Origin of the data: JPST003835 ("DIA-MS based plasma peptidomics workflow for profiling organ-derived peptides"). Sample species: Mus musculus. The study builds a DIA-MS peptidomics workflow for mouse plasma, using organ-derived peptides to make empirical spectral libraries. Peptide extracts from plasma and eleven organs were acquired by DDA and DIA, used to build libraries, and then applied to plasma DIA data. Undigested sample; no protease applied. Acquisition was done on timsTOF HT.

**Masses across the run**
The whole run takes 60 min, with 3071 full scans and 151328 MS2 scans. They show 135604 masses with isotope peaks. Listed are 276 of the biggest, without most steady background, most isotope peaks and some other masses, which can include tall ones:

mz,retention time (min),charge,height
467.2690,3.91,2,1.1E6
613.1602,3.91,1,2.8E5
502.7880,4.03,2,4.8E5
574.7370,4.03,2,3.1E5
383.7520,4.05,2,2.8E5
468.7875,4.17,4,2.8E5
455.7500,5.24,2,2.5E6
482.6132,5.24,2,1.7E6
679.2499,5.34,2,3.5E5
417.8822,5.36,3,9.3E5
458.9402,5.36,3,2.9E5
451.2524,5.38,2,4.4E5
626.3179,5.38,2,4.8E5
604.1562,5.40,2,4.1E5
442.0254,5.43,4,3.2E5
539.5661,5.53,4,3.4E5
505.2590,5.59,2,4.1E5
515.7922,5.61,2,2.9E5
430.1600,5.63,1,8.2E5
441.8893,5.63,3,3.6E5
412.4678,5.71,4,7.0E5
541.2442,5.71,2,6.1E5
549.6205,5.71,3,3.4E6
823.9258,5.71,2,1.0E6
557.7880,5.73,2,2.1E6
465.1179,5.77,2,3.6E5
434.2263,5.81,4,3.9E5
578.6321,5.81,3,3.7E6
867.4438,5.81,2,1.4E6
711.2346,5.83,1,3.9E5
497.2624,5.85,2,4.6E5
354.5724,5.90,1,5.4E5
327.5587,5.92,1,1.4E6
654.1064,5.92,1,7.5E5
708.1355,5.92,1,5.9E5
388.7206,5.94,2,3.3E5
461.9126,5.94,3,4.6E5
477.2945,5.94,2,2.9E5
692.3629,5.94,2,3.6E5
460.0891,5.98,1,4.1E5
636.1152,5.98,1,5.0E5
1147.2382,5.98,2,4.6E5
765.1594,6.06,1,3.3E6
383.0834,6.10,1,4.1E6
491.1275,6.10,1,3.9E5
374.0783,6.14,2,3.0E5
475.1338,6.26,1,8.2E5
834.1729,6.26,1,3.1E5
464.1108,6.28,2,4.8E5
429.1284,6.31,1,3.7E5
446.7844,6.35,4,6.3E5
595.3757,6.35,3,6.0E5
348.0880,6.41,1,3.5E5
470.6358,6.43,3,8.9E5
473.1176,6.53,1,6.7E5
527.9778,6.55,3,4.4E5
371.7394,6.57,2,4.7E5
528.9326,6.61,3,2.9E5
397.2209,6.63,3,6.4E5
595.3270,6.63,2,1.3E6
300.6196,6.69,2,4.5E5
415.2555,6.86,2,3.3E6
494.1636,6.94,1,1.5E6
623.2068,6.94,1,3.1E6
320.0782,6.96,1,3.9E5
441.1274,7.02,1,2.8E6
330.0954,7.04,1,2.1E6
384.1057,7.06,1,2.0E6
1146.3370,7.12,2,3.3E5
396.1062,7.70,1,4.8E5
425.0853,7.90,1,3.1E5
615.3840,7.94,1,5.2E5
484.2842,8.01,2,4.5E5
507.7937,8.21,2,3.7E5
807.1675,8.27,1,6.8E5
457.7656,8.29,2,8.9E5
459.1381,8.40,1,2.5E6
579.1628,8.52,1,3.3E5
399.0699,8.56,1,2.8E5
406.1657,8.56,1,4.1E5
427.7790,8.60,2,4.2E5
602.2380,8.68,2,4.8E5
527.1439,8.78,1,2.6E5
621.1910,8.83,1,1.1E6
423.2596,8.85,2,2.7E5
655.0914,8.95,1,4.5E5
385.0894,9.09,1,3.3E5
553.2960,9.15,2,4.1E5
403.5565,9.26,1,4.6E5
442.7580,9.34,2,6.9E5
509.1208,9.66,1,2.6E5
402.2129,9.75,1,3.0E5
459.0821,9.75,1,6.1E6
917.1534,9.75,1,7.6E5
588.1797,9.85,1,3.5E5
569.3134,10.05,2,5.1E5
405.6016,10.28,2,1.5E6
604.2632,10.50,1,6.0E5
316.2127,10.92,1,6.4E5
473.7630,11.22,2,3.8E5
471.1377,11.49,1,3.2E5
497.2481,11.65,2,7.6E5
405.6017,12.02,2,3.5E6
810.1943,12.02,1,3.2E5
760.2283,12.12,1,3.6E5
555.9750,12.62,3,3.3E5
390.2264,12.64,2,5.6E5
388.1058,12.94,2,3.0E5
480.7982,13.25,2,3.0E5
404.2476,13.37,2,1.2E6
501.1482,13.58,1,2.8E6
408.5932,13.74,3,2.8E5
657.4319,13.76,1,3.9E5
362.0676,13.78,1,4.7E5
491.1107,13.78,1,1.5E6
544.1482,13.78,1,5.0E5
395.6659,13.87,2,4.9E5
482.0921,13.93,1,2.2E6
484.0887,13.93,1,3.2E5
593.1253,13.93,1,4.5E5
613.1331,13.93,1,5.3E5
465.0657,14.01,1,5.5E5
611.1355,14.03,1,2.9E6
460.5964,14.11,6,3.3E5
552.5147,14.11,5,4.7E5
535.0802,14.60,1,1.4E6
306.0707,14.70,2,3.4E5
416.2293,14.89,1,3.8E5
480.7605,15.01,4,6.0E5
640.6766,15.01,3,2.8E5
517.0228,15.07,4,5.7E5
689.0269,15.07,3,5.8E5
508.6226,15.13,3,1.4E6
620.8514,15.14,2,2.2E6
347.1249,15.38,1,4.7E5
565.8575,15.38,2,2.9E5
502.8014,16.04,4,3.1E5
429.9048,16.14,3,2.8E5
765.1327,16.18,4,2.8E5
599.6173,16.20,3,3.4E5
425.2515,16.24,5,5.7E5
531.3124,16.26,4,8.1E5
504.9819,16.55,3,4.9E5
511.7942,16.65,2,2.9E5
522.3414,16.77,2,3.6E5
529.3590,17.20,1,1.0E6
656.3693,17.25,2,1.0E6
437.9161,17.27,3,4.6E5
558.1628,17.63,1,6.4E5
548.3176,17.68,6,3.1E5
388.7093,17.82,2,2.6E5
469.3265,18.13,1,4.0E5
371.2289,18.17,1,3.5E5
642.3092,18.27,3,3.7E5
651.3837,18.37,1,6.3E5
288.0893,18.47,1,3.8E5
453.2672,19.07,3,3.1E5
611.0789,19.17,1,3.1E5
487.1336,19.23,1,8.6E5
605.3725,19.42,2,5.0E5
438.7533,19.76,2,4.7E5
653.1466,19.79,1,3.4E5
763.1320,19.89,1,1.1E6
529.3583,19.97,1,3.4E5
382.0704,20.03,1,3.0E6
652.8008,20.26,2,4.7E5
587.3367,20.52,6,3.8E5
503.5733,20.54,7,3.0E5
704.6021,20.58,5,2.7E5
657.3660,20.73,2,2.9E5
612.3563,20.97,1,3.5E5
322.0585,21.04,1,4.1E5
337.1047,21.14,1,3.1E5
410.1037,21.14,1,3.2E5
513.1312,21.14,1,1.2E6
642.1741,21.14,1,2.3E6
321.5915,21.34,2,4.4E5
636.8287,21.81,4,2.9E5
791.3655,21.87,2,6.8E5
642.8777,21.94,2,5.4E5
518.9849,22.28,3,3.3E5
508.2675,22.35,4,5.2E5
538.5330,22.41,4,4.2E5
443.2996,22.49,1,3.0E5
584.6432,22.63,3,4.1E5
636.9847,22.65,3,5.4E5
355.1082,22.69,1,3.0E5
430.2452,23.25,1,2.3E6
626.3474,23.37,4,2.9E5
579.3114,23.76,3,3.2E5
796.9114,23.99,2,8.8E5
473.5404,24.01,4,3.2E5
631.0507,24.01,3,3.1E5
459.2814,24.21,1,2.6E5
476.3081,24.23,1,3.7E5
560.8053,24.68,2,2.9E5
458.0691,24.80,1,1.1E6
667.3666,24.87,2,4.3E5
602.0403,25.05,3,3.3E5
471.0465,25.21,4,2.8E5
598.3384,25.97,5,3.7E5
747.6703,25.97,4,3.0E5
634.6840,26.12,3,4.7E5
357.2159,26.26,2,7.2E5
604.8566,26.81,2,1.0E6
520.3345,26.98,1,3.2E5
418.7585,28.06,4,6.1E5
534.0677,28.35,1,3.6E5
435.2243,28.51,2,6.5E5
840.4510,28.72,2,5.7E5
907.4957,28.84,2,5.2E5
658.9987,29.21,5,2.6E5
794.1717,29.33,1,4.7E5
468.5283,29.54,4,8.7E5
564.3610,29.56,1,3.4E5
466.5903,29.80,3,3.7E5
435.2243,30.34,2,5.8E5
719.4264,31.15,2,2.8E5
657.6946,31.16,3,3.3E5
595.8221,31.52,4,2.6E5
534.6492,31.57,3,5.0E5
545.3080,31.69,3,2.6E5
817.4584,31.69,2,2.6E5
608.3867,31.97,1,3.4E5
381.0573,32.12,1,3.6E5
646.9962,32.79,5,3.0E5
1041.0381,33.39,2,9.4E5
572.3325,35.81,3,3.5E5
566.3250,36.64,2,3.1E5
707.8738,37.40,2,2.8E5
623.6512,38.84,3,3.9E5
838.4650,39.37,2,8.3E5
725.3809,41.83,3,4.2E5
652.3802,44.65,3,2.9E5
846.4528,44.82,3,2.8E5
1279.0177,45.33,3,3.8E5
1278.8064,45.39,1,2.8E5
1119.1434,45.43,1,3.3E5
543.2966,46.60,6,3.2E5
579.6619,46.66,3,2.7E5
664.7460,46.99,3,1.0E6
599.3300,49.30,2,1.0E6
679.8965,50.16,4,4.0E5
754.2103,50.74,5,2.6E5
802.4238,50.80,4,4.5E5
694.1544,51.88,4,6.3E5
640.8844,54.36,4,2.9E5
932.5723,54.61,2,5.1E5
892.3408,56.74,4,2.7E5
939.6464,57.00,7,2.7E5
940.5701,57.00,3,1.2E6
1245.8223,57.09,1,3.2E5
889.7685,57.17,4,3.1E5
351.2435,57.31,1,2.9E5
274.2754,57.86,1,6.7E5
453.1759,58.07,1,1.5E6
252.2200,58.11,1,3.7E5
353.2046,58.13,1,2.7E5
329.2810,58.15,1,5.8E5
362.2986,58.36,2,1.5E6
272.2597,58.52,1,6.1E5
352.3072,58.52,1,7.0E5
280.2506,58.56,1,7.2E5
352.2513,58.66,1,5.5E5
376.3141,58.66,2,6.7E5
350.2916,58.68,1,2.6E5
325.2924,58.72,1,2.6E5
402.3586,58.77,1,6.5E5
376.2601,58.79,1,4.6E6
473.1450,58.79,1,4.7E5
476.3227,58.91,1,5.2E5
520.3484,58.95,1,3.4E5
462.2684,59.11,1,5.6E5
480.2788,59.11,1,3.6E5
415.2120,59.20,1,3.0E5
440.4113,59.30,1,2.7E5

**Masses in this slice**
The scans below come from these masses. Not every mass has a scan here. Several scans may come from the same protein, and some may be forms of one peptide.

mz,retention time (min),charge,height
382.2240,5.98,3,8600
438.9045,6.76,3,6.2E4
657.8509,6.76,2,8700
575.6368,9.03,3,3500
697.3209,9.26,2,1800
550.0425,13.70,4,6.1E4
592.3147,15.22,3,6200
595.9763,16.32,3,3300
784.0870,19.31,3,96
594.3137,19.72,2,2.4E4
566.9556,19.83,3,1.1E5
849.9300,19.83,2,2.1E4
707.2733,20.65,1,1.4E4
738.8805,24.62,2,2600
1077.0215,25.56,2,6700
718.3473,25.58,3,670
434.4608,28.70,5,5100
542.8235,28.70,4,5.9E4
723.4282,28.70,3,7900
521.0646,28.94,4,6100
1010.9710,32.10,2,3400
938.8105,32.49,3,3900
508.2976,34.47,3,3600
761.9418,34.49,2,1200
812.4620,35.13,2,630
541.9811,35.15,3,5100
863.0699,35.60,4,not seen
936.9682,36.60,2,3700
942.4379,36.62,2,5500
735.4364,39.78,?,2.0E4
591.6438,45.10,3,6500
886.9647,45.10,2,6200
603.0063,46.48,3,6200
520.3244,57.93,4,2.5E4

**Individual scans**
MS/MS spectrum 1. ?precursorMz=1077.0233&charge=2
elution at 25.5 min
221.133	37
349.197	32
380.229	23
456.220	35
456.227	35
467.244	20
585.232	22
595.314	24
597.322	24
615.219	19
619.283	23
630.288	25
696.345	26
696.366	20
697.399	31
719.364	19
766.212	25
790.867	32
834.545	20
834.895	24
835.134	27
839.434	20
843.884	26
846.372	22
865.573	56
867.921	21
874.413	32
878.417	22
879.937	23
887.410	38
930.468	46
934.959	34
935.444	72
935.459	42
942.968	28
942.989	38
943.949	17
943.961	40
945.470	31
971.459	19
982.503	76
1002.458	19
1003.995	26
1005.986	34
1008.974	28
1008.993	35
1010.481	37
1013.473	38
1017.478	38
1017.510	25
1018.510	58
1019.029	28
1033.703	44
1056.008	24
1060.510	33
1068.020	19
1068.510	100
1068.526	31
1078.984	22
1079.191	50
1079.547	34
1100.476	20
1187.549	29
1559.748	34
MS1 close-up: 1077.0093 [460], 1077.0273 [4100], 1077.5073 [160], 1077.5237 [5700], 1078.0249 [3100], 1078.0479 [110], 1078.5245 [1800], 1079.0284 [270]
Annotated peaks:
- y4, 467.244
- y5, 595.314
- y6, 696.366
- y20++, 1005.986
- b5, 456.220
- b6, 619.283
- b10, 1013.473
- b12, 1187.549
- b18++, 843.884
- b19++, 887.410
- b20++, 943.949
- b21++, 1017.478
- b18-H2O++, 834.895
- b19-H2O++, 878.417
- b20-H2O++, 934.959
- b20-NH3++, 935.444
- b21-NH3++, 1008.974
- precursor-H2O++, 1068.020
- precursor-NH3++, 1068.510
- b20-H2O++ M+1, 935.459
- precursor-H2O++ M+1, 1068.526
Plausible peptides:
1) AAQGQYVHTGSSGAAATQSLFT	99%
Protein: Fructose-bisphosphate aldolase B (Aldob, Q91Y97)

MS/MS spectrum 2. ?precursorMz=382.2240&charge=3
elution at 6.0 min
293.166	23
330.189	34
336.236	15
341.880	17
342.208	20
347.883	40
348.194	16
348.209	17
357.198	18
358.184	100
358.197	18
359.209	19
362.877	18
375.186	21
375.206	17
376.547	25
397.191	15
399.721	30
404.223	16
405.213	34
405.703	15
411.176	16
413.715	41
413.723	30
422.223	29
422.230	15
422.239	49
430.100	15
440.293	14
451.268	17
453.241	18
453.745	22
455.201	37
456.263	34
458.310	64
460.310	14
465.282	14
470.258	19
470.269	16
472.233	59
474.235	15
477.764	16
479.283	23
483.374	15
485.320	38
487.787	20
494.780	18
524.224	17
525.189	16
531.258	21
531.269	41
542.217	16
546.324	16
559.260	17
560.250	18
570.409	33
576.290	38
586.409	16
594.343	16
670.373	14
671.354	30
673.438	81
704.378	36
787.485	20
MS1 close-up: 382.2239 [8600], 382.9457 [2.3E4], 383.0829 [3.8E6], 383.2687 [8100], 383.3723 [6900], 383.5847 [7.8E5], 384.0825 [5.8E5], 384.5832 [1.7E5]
Annotated peaks:
- y4, 458.310
- y5, 586.409
- y6, 673.438
- y7, 787.485
- y9++, 494.780
- b3, 358.184
- b4, 472.233
- b5, 559.260
- b7++, 422.230
- b4-NH3, 455.201
- b7-NH3++, 413.715
- b8-NH3++, 470.258
- a3, 330.189
- a5, 531.269
- precursor-NH3+++, 376.547
- SKRL internal, 485.320
Plausible peptides:
1) RNSNSKRLLG	99%
Protein: Cold shock domain-containing protein E1 (Csde1, Q91W50)

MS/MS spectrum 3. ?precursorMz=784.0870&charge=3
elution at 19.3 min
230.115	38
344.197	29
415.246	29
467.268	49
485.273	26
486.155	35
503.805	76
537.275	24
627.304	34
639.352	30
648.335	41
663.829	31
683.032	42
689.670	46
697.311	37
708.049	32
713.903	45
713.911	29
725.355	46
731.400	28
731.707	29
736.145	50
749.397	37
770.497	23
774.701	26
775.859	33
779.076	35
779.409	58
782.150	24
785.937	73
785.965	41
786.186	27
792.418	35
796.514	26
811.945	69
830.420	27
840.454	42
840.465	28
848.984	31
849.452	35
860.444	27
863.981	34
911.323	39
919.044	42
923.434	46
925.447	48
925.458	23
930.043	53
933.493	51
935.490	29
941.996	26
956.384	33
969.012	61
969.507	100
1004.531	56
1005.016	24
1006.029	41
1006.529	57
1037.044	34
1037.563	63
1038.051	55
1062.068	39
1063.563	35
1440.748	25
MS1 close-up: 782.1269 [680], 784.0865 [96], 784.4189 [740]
Annotated peaks:
- y8, 925.447
- y15++, 811.945
- y16++, 840.454
- y17++, 933.493
- y18++, 969.012
- y19++, 1004.531
- y21+++, 731.400
- b3, 230.115
- b6, 485.273
- b21++, 1037.044
- b6-H2O, 467.268
- b12-H2O, 1037.563
- y18++ M+1, 969.507
Plausible peptides:
1) ASALAAWGGKAANKKATQEAFMK	90%
Protein: Fructose-bisphosphate aldolase B (Aldob, Q91Y97)

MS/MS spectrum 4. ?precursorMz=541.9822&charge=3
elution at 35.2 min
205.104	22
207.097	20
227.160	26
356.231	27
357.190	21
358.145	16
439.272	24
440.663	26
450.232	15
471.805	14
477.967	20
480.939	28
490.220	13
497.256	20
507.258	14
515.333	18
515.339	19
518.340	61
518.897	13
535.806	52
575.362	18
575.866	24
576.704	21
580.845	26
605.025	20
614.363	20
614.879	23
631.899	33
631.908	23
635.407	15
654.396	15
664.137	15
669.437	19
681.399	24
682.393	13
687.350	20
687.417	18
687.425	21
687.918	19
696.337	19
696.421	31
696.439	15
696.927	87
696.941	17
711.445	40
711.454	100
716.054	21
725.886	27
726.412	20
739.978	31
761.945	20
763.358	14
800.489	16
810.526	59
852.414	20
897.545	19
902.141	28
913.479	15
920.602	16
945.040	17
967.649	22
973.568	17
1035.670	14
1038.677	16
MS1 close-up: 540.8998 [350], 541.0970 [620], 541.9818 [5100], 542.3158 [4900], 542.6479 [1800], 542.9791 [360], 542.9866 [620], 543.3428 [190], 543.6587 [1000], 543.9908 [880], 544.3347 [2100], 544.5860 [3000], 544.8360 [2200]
Annotated peaks:
- y4, 515.333
- y6, 711.454
- y6++, 356.231
- y7, 810.526
- y9, 1035.670
- y9++, 518.340
- y10++, 575.362
- y11++, 631.899
- y12++, 696.421
- y13++, 761.945
- b8, 913.479
- y12-H2O++, 687.417
- y12-NH3++, 687.918
- b9-NH3++, 497.256
- a2, 205.104
- NPKV internal, 439.272
- y10++ M+1, 575.866
Plausible peptides:
1) TMEINPKVPVNLLR	99%
Protein: Cytoplasmic dynein 1 heavy chain 1 (Dync1h1, Q9JHU4)

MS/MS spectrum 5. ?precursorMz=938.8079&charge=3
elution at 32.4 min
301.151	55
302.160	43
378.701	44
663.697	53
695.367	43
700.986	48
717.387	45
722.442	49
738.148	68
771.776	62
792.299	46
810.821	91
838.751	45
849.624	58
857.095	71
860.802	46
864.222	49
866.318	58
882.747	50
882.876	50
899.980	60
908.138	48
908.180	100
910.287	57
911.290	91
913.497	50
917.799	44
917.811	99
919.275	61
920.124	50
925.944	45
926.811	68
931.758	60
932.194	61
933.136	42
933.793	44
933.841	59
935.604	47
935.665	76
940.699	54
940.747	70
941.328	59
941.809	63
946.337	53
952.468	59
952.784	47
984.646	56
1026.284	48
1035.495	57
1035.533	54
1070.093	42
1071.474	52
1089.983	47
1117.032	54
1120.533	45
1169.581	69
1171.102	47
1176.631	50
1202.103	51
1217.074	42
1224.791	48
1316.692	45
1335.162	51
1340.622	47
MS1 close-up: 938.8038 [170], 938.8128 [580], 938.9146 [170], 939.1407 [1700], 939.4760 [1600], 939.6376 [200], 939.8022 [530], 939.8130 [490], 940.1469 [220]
Annotated peaks:
- y21+++, 838.751
- b3, 301.151
- b7-H2O, 695.367
- precursor-NH3+++, 933.136
Plausible peptides:
1) ATQIGIEWNM(+15.99)SPVGRVTPKEWRDQ	60%
2) none of these	40%
Protein: Cytochrome c oxidase subunit 7B, mitochondrial (Cox7b, P56393), if the peptide is right

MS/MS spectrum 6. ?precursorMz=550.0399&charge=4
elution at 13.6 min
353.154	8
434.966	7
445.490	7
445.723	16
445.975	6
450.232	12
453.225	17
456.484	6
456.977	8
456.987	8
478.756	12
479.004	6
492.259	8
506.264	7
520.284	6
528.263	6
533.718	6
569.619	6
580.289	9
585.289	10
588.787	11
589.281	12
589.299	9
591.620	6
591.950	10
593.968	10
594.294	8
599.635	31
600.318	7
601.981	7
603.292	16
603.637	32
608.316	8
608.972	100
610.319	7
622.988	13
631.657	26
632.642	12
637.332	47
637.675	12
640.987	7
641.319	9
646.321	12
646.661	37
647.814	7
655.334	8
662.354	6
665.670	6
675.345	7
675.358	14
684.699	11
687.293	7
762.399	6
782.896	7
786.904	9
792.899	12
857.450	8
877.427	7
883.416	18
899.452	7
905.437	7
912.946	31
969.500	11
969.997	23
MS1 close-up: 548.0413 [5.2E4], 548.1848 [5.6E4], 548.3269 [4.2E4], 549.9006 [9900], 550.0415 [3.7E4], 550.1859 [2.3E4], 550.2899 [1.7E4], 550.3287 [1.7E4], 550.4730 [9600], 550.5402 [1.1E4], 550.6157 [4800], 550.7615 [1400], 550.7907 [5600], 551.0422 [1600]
Annotated peaks:
- b3, 353.154
- b9++, 520.284
- b11++, 646.321
- b13+++, 528.263
- b15++, 877.427
- b15+++, 585.289
- b16++, 912.946
- b16+++, 608.972
- b17++, 969.500
- b17+++, 646.661
- b10-NH3++, 580.289
- b13-H2O++, 782.896
- b17++ M+1, 969.997
Plausible peptides:
1) SHQKRAPSFHDKYGNAILAG	90%
Protein: Cytochrome c oxidase subunit 7B, mitochondrial (Cox7b, P56393)

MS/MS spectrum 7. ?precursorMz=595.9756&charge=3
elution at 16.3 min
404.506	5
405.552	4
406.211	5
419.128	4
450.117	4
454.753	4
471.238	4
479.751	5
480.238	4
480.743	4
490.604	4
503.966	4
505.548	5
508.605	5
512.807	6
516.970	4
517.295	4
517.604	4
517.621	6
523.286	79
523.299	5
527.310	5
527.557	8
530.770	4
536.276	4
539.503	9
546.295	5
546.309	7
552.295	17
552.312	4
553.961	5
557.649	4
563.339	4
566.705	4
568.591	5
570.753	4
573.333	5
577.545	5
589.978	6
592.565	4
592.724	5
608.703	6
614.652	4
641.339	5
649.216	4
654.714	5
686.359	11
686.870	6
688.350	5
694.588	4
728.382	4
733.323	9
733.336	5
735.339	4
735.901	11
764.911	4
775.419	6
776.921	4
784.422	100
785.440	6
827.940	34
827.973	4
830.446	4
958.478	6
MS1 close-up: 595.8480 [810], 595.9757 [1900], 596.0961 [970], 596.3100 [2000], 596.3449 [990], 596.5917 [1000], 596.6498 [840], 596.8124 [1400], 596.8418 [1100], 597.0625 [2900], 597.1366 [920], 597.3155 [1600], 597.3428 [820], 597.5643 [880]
Annotated peaks:
- y5, 733.323
- y7, 958.478
- y11++, 686.359
- y12++, 735.901
- y13++, 784.422
- y13+++, 523.286
- y14++, 827.940
- y14+++, 552.295
- y13-H2O++, 775.419
- b8-NH3++, 406.211
- precursor-H2O+++, 589.978
Plausible peptides:
1) MSPVGRVTPKEWRDQ	90%
Protein: Cytochrome c oxidase subunit 7B, mitochondrial (Cox7b, P56393)

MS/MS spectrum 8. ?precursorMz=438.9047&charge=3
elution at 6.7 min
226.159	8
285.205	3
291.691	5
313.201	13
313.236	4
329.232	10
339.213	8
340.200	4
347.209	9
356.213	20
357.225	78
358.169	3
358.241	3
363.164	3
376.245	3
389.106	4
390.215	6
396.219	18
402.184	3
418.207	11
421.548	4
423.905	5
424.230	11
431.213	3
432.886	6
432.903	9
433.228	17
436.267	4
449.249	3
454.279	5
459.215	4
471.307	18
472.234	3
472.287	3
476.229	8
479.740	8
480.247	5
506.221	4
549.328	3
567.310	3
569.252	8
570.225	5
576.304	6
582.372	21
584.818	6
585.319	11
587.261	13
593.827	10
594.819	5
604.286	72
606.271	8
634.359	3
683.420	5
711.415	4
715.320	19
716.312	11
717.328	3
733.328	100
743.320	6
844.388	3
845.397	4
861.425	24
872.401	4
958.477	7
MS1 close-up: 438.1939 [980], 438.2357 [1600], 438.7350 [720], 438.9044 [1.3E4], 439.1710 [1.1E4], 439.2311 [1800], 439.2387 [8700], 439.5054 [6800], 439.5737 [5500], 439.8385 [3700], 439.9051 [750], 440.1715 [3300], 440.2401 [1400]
Annotated peaks:
- y3, 418.207
- y4, 604.286
- y5, 733.328
- y6, 861.425
- y6++, 431.213
- y7, 958.477
- y7++, 479.740
- b3, 357.225
- b4, 454.279
- b5, 582.372
- b5++, 291.691
- b6, 711.415
- b6++, 356.213
- b7++, 449.249
- b9++, 584.818
- y4-NH3, 587.261
- y5-H2O, 715.320
- y6-NH3, 844.388
- b3-H2O, 339.213
- b3-NH3, 340.200
- b4-H2O, 436.267
- b6-H2O++, 347.209
- b9-NH3++, 576.304
- a3, 329.232
- a6, 683.420
- precursor-H2O+++, 432.903
- precursor-NH3+++, 433.228
- EWR internal, 472.234
Plausible peptides:
1) RVTPKEWRDQ	99%
Protein: Cytochrome c oxidase subunit 7B, mitochondrial (Cox7b, P56393)

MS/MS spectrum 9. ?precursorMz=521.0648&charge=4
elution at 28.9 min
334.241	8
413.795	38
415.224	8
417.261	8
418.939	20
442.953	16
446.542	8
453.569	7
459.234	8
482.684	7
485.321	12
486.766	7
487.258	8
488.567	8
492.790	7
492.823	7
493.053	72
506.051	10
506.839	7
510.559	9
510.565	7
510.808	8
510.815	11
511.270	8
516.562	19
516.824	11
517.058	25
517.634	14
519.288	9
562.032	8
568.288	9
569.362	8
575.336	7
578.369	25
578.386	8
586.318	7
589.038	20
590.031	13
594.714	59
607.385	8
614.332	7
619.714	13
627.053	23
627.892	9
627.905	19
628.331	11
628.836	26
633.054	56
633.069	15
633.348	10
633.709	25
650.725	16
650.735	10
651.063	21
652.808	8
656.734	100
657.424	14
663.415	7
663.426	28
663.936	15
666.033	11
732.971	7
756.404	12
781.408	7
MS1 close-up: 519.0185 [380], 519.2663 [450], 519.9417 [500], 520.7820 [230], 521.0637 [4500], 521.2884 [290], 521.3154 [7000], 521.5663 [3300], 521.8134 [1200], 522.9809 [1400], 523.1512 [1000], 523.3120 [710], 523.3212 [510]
Annotated peaks:
- y6++, 413.795
- y9++, 578.369
- y10++, 627.905
- y10+++, 418.939
- y11++, 663.426
- y12+++, 485.321
- y15+++, 594.714
- y16+++, 633.054
- y17+++, 656.734
- b7, 756.404
- b12++, 628.331
- b17+++, 650.725
- y9-H2O++, 569.362
- precursor-H2O++++, 516.562
- b17+++ M+1, 651.063
Plausible peptides:
1) (+42.01)-AADTRAKAVTLDLRRRLL	99%
Protein: 5-phosphohydroxy-L-lysine phospho-lyase (Phykpl, Q8R1K4)

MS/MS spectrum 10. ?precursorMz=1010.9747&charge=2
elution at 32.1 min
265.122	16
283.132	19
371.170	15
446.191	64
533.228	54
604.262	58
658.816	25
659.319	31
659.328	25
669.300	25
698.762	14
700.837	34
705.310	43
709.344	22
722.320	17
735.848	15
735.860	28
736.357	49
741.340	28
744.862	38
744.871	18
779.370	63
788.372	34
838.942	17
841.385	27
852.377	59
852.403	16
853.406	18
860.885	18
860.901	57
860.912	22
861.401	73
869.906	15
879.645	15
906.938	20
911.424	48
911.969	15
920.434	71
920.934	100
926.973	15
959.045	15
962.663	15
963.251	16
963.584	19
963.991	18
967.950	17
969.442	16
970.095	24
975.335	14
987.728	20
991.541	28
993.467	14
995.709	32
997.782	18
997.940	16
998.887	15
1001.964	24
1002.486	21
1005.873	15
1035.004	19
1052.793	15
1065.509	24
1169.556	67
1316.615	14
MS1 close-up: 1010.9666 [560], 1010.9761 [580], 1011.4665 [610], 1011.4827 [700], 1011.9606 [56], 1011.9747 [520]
Annotated peaks:
- y2, 283.132
- y3, 446.191
- y4, 533.228
- y5, 604.262
- y6, 705.310
- y7, 852.377
- b8, 669.300
- b10, 841.385
- b11, 969.442
- b13, 1169.556
- b14, 1316.615
- b14++, 658.816
- b15++, 709.344
- b16++, 744.862
- b17++, 788.372
- b18++, 869.906
- b19++, 920.434
- y2-H2O, 265.122
- b9-H2O, 722.320
- b15-NH3++, 700.837
- b16-H2O++, 735.848
- b16-NH3++, 736.357
- b17-H2O++, 779.370
- b18-H2O++, 860.901
- b18-NH3++, 861.401
- b19-H2O++, 911.424
- precursor-H2O++, 1001.964
- b14++ M+1, 659.319
- b19++ M+1, 920.934
Plausible peptides:
1) HTGSSGAAATQSLFTASYTY	99%
Protein: Fructose-bisphosphate aldolase B (Aldob, Q91Y97)

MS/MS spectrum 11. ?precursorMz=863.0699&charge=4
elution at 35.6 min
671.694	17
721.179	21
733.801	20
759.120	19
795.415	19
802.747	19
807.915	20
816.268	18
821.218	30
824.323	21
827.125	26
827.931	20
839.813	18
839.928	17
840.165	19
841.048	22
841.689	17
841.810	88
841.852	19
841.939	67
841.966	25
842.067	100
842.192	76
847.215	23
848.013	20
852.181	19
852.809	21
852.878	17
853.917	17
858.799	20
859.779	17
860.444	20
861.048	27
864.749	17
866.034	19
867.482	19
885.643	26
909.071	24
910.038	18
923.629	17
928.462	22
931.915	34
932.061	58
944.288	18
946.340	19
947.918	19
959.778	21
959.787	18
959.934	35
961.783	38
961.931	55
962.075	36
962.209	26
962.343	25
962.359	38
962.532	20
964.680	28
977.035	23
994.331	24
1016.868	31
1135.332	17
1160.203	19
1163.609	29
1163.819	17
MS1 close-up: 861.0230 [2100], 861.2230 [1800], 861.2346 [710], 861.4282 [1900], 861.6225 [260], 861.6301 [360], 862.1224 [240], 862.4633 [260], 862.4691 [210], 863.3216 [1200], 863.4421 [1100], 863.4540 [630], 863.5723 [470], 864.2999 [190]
Annotated peaks: no assignments
Plausible peptides: no confident match

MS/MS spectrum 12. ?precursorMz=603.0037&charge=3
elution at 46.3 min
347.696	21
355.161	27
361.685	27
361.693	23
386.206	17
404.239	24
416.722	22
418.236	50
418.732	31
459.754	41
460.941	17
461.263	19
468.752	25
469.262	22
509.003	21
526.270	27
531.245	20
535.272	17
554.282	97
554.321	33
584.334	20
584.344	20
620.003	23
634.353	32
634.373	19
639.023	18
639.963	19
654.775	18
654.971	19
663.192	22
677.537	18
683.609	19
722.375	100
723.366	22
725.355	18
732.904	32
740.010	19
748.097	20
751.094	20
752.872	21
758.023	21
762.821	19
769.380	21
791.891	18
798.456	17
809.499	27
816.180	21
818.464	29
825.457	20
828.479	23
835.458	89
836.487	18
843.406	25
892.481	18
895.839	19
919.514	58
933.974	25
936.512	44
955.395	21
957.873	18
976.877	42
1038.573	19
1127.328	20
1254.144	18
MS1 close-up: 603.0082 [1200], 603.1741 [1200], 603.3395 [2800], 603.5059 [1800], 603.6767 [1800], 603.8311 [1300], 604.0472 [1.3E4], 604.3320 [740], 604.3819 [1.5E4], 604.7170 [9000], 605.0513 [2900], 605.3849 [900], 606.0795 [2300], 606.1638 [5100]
Annotated peaks:
- b4, 554.282
- b6, 722.375
- b6++, 361.693
- b7, 835.458
- b7++, 418.236
- b8, 936.512
- b8++, 468.752
- b8-H2O++, 459.754
- PEQ internal, 355.161
- EQK internal, 386.206
Plausible peptides:
1) (+42.01)-AHRFPALTPEQKKEL	80%
2) none of these	20%
Protein: Fructose-bisphosphate aldolase B (Aldob, Q91Y97), if the peptide is right

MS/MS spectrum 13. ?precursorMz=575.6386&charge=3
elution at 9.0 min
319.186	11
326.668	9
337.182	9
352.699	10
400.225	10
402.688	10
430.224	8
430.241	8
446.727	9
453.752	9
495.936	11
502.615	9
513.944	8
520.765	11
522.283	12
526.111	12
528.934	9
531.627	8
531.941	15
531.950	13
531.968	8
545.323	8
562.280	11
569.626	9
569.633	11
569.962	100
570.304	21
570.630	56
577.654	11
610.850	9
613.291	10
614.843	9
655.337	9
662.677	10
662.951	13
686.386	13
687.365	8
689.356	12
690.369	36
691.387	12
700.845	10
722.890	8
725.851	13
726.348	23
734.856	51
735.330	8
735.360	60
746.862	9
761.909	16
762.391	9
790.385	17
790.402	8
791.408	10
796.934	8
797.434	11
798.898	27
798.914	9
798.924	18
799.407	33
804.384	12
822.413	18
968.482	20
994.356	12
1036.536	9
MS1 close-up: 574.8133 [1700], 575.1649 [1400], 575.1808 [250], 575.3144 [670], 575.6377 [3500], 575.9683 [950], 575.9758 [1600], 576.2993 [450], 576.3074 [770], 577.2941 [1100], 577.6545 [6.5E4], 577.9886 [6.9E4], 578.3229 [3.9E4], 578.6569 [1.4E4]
Annotated peaks:
- y5, 562.280
- y6, 690.369
- y8, 968.482
- y13++, 734.856
- y14++, 798.898
- b6, 686.386
- b14++, 796.934
- y6-NH3++, 337.182
- y7-NH3, 804.384
- y13-H2O++, 725.851
- y13-NH3++, 726.348
- y14-NH3++, 790.385
- b12-NH3++, 687.365
- precursor-H2O+++, 569.633
- precursor-NH3+++, 569.962
- RAMA internal, 430.224
- y13++ M+1, 735.360
- b14++ M+1, 797.434
Plausible peptides:
1) KKATQEAFMKRAMAN	99%
Protein: Fructose-bisphosphate aldolase B (Aldob, Q91Y97)

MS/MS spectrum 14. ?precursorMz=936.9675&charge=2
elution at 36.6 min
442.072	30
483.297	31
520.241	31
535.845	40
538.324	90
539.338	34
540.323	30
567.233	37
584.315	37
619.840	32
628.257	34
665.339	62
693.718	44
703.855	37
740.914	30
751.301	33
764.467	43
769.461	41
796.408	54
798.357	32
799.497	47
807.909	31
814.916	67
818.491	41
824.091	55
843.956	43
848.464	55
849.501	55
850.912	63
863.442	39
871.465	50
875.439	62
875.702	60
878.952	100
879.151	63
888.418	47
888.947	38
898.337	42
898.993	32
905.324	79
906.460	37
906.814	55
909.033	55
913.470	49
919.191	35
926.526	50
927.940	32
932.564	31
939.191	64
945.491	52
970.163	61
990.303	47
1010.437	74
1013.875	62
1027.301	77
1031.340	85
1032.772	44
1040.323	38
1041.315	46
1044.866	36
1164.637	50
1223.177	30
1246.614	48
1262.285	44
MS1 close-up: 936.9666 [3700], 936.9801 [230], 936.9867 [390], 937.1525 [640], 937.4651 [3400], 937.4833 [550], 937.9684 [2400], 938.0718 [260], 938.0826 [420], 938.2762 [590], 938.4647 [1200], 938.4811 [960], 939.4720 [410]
Annotated peaks:
- y5, 628.257
- y9, 1010.437
- b5, 538.324
- b16++, 863.442
Plausible peptides:
1) VPIVEPEVLPDGDHDLE	90%
Protein: Fructose-bisphosphate aldolase B (Aldob, Q91Y97)

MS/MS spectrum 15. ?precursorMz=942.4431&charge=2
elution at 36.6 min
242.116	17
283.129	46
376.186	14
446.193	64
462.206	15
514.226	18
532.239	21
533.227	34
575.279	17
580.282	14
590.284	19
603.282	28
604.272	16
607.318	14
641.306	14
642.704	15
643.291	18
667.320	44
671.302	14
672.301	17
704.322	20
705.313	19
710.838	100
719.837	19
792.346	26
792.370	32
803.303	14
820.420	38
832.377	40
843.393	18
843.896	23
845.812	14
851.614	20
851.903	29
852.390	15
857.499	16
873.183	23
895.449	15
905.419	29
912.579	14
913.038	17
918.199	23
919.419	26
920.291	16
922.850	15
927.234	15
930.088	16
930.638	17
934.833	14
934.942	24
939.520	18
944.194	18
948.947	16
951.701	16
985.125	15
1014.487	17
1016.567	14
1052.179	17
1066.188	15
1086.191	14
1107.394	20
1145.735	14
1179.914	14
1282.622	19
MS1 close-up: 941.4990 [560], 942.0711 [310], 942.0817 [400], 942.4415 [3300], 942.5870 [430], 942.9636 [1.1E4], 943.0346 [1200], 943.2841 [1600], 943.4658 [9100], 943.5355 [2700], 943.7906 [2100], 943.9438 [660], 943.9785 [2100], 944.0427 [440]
Against scan 10, this peptide measures about 137.06 Da lighter. Shared peaks include that scan's y2, y3, y4, y5, y6 and y7. Moved by the same mass: that scan's b8 to 532.239 (b7 here), b10 to 704.322 (b9 here), b11 to 832.377 (b10 here).
Annotated peaks:
- y2, 283.129
- y3, 446.193
- y4, 533.227
- y5, 604.272
- y6, 705.313
- y7, 852.390
- b7, 532.239
- b8, 603.282
- b9, 704.322
- b10, 832.377
- b11, 919.419
- b7-H2O, 514.226
- b12-H2O, 1014.487
- a8, 575.279
Plausible peptides:
1) TGSSGAAATQSLFTASYTY	99%
Protein: Fructose-bisphosphate aldolase B (Aldob, Q91Y97)

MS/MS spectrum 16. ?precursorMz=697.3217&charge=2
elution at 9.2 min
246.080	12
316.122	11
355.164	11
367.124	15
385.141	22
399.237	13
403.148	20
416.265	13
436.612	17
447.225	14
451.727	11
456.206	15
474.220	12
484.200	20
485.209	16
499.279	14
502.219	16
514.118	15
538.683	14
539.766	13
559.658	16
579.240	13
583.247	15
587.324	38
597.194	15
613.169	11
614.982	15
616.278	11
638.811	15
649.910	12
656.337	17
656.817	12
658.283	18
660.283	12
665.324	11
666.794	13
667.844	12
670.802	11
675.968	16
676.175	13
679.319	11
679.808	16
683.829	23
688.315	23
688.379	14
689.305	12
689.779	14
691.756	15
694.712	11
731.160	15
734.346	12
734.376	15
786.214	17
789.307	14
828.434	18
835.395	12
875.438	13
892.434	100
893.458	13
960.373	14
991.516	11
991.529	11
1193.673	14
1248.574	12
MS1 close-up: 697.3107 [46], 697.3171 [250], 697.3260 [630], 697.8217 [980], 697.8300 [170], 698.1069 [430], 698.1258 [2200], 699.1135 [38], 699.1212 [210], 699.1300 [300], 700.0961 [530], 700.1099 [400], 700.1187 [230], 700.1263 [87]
Annotated peaks:
- y3, 416.265
- y5, 587.324
- y6, 734.376
- y7, 835.395
- y8, 892.434
- y9, 991.516
- y10++, 539.766
- b4, 403.148
- b5, 502.219
- b7, 660.283
- y3-NH3, 399.237
- y8-CH4SO, 828.434
- b4-H2O, 385.141
- b5-H2O, 484.200
- b8-H2O, 789.307
- b10-H2O, 960.373
- a5, 474.220
- precursor-CH4SO++, 665.324
- precursor-H2O++, 688.315
Plausible peptides:
1) ADESVGTM(+15.99)GNRLQ	99%
Protein: Fructose-bisphosphate aldolase B (Aldob, Q91Y97)

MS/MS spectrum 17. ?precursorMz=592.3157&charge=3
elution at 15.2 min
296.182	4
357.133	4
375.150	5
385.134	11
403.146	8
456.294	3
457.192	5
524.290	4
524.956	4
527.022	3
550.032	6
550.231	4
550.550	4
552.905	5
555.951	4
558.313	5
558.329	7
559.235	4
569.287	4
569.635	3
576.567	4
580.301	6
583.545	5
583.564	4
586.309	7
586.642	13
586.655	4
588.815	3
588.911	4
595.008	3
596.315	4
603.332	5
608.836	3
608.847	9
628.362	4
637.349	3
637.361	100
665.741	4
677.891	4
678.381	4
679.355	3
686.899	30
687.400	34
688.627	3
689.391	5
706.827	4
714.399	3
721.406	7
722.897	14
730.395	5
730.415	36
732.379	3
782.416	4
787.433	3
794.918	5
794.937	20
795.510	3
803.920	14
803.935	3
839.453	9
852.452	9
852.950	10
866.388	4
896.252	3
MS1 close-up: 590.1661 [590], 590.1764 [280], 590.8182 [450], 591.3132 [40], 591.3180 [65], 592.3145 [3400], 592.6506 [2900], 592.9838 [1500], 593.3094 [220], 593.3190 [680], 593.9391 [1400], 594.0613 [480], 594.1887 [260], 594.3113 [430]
Annotated peaks:
- y9++, 558.329
- y10++, 608.847
- y11++, 637.361
- y12++, 686.899
- y13++, 730.415
- y14++, 794.937
- y15++, 852.452
- b4, 403.146
- b6, 559.235
- y11-H2O++, 628.362
- y12-H2O++, 677.891
- y12-NH3++, 678.381
- y13-H2O++, 721.406
- b4-H2O, 385.134
- a4, 375.150
- precursor-H2O+++, 586.309
- precursor-NH3+++, 586.642
- y12++ M+1, 687.400
- y15++ M+1, 852.950
Plausible peptides:
1) ADESVGTMGNRLQRIK	90%
Protein: Fructose-bisphosphate aldolase B (Aldob, Q91Y97)

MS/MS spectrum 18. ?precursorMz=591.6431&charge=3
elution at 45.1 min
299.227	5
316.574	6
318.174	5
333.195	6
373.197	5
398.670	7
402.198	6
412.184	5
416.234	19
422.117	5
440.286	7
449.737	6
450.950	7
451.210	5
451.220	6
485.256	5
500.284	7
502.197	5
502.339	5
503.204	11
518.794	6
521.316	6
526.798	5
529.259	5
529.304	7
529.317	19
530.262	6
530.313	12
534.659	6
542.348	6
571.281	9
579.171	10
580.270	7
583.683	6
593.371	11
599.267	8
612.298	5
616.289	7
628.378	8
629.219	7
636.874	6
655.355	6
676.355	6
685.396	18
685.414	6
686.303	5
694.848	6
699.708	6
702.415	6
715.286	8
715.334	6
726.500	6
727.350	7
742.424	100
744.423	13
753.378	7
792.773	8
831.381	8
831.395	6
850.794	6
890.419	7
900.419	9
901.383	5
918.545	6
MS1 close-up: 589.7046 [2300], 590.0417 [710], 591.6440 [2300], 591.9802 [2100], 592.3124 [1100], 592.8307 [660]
Annotated peaks:
- y3, 416.234
- y4, 529.317
- y5, 628.378
- y6, 685.396
- y7, 742.424
- b5, 503.204
- b6, 616.289
- b8, 831.381
- y10-H2O++, 526.798
- b6-NH3, 599.267
- b7-NH3, 686.303
- b9-H2O, 900.419
- b9-NH3, 901.383
- NSIS internal, 402.198
Plausible peptides:
1) SVDNSISQSIGGVILFH	99%
Protein: Fructose-bisphosphate aldolase B (Aldob, Q91Y97)

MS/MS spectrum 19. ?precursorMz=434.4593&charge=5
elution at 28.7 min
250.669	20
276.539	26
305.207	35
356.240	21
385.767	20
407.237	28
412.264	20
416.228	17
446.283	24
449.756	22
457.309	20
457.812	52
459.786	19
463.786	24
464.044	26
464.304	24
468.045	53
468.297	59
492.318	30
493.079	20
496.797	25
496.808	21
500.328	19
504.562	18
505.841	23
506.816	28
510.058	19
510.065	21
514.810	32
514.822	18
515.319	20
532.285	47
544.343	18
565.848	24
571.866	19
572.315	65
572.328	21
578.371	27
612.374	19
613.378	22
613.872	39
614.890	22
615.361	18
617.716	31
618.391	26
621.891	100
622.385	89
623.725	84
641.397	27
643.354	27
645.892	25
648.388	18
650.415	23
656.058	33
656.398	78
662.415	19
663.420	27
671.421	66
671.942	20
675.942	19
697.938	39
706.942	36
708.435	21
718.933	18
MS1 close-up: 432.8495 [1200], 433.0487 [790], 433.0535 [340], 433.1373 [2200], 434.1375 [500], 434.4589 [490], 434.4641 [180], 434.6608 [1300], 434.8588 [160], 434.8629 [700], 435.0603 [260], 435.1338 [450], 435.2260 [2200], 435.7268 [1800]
Relative to scan 9, the neutral mass is about 87.03 Da heavier. Shifted by that mass, divided by the ion's charge: scan 9's y6++ to 457.309 (y7++ here), y9++ to 621.891 (y10++ here), y10++ to 671.421 (y11++ here), y11++ to 706.942 (y12++ here), y15+++ to 623.725 (y16+++ here).
Annotated peaks:
- y7++, 457.309
- y7+++, 305.207
- y8++, 514.822
- y10++, 621.891
- y11++, 671.421
- y12++, 706.942
- y16+++, 623.725
- y10-NH3++, 613.378
- y11-H2O++, 662.415
- y12-H2O++, 697.938
- RAK internal, 356.240
- y8++ M+1, 515.319
Plausible peptides:
1) (+42.01)-AADTRAKAVTLDLRRRLLS	90%
Protein: 5-phosphohydroxy-L-lysine phospho-lyase (Phykpl, Q8R1K4)

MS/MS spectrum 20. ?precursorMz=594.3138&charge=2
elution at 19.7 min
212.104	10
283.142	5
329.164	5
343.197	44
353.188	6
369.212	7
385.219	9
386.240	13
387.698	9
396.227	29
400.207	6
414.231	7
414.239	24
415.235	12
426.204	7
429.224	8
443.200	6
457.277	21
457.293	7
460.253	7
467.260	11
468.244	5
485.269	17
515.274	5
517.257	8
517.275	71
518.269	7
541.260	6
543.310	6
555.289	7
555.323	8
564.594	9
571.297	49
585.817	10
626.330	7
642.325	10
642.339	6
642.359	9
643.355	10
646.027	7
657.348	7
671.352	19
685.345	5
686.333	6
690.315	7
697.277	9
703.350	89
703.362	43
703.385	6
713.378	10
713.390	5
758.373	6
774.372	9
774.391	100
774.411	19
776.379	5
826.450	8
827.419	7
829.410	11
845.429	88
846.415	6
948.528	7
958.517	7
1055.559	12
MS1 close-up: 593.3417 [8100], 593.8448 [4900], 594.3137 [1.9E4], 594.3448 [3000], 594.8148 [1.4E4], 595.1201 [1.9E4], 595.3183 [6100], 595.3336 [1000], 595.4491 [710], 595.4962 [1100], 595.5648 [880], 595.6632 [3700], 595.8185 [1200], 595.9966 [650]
Annotated peaks:
- y5, 460.253
- y6, 517.275
- y7, 703.350
- y8, 774.391
- y8++, 387.698
- y9, 845.429
- y10, 958.517
- y11++, 515.274
- b4, 343.197
- b5, 414.231
- b6, 485.269
- b7, 671.352
- b12, 1055.559
- y4-H2O, 385.219
- y7-NH3, 686.333
- b3-H2O, 212.104
- b5-H2O, 396.227
- b6-H2O, 467.260
- a5, 386.240
- a6, 457.277
- a7, 643.355
- WGGK internal, 429.224
Plausible peptides:
1) ASALAAWGGKAAN	99%
Protein: Fructose-bisphosphate aldolase B (Aldob, Q91Y97)

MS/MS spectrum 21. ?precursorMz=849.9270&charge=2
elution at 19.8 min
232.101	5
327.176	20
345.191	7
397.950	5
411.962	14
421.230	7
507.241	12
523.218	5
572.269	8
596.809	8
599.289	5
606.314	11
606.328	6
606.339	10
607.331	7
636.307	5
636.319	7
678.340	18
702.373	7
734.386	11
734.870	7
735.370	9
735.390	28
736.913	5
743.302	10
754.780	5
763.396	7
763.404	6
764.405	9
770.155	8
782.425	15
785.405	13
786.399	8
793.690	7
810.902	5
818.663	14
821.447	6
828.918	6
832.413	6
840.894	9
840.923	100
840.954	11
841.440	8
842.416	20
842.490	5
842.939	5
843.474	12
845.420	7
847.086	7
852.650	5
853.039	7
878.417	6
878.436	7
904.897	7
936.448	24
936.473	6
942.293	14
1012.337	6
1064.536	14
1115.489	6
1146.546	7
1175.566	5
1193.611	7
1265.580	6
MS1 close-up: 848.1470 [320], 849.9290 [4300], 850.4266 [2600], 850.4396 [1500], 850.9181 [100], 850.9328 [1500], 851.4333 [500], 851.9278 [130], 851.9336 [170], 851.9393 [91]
Annotated peaks:
- y5, 606.339
- y6, 734.386
- y8, 936.448
- y9, 1064.536
- y10++, 596.809
- y11++, 678.340
- y12++, 734.870
- y13++, 785.405
- b4, 507.241
- b6, 763.396
- b7, 878.417
- y10-NH3, 1175.566
- precursor-H2O++, 840.923
- y12++ M+1, 735.370
Plausible peptides:
1) ETLYQKDSQGNLFR	99%
Protein: Fructose-bisphosphate aldolase B (Aldob, Q91Y97)

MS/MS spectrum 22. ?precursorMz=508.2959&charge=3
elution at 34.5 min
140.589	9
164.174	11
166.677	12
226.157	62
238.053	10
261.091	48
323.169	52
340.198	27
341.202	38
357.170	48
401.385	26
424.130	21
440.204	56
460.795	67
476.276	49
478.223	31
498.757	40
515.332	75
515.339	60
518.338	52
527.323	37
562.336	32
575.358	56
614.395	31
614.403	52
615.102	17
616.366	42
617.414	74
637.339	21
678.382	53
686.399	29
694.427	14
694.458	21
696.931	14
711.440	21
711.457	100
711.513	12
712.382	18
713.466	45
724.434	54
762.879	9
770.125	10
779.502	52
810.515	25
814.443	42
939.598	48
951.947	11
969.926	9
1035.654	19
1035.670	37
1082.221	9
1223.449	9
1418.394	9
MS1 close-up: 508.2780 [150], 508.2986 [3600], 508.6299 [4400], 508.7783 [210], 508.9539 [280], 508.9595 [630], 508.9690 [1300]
Against scan 4, this peptide measures about 101.06 Da lighter. Recurring here: scan 4's y4, y6, y7, y9, y9++ and y10++.
Annotated peaks:
- y4, 515.332
- y5, 614.395
- y6, 711.457
- y7, 810.515
- y9, 1035.670
- y9++, 518.338
- y10++, 575.358
- b2, 261.091
- y6-NH3, 694.427
- NPK internal, 340.198
Plausible peptides:
1) MEINPKVPVNLLR	99%
Protein: Cytoplasmic dynein 1 heavy chain 1 (Dync1h1, Q9JHU4)

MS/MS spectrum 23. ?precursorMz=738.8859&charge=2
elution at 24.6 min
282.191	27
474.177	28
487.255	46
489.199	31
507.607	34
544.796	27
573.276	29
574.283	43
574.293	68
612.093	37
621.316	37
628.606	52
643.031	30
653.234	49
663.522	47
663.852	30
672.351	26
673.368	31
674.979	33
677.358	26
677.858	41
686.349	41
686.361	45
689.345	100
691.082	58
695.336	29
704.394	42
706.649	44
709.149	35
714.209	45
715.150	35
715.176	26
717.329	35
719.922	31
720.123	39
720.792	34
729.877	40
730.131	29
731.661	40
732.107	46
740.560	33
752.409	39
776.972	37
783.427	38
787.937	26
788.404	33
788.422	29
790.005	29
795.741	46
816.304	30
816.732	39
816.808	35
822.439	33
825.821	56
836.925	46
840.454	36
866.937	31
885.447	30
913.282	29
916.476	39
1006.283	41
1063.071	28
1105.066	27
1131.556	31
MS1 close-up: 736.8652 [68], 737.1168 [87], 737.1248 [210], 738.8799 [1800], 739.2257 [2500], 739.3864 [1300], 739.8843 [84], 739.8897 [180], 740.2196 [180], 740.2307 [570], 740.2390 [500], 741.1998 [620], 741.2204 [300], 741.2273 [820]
Annotated peaks:
- y7, 689.345
- b5, 574.283
- b7, 788.422
- b8, 916.476
- b9++, 487.255
- b13++, 686.361
- b12-NH3++, 621.316
- b13-H2O++, 677.358
- b13-NH3++, 677.858
- precursor-H2O++, 729.877
Plausible peptides:
1) TNKETTIQGLDGLS	90%
Protein: Fructose-bisphosphate aldolase B (Aldob, Q91Y97)

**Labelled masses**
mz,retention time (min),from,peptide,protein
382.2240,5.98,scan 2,RNSNSKRLLG,Csde1
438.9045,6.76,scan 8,RVTPKEWRDQ,Cox7b
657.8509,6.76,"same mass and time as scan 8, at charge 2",RVTPKEWRDQ,Cox7b
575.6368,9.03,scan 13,KKATQEAFMKRAMAN,Aldob
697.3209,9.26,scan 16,ADESVGTM(+15.99)GNRLQ,Aldob
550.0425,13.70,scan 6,SHQKRAPSFHDKYGNAILAG,Cox7b
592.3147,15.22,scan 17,ADESVGTMGNRLQRIK,Aldob
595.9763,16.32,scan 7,MSPVGRVTPKEWRDQ,Cox7b
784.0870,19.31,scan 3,ASALAAWGGKAANKKATQEAFMK,Aldob
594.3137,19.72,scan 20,ASALAAWGGKAAN,Aldob
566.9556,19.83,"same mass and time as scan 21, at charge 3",ETLYQKDSQGNLFR,Aldob
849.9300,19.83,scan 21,ETLYQKDSQGNLFR,Aldob
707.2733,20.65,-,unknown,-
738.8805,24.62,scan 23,TNKETTIQGLDGLS,Aldob
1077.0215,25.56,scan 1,AAQGQYVHTGSSGAAATQSLFT,Aldob
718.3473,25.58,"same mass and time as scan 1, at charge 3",AAQGQYVHTGSSGAAATQSLFT,Aldob
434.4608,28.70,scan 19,(+42.01)-AADTRAKAVTLDLRRRLLS,Phykpl
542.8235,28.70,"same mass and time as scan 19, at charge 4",(+42.01)-AADTRAKAVTLDLRRRLLS,Phykpl
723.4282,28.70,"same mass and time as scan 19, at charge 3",(+42.01)-AADTRAKAVTLDLRRRLLS,Phykpl
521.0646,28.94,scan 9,(+42.01)-AADTRAKAVTLDLRRRLL,Phykpl
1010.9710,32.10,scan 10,HTGSSGAAATQSLFTASYTY,Aldob
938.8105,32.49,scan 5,ATQIGIEWNM(+15.99)SPVGRVTPKEWRDQ (uncertain),"Cox7b, if the peptide is right"
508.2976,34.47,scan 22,MEINPKVPVNLLR,Dync1h1
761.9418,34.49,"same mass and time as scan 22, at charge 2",MEINPKVPVNLLR,Dync1h1
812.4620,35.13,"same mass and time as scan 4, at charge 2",TMEINPKVPVNLLR,Dync1h1
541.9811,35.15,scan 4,TMEINPKVPVNLLR,Dync1h1
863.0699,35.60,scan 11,unknown,-
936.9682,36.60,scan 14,VPIVEPEVLPDGDHDLE,Aldob
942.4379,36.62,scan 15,TGSSGAAATQSLFTASYTY,Aldob
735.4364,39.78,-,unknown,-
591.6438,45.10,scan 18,SVDNSISQSIGGVILFH,Aldob
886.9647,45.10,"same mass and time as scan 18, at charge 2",SVDNSISQSIGGVILFH,Aldob
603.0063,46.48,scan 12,(+42.01)-AHRFPALTPEQKKEL (uncertain),"Aldob, if the peptide is right"
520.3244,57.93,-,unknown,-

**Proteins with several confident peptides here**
- Scans 1, 3, 10, 13, 14, 15, 16, 17, 18, 20, 21 and 23: 12 peptides of Fructose-bisphosphate aldolase B (Aldob, Q91Y97). These scans cover residues 33-48, 65-95, 119-132, 184-200, 308-335 and 338-364 of its 364 residues. Scan 12 may belong here too.
- Scans 4 and 22: 2 peptides of Cytoplasmic dynein 1 heavy chain 1 (Dync1h1, Q9JHU4). These scans cover residues 4125-4138 of its 4644 residues.
- Scans 6, 7 and 8: 3 peptides of Cytochrome c oxidase subunit 7B, mitochondrial (Cox7b, P56393). These scans cover residues 25-44 and 66-80 of its 80 residues. Scan 5 may belong here too.
- Scans 9 and 19: 2 peptides of 5-phosphohydroxy-L-lysine phospho-lyase (Phykpl, Q8R1K4). These scans cover residues 2-20 of its 467 residues.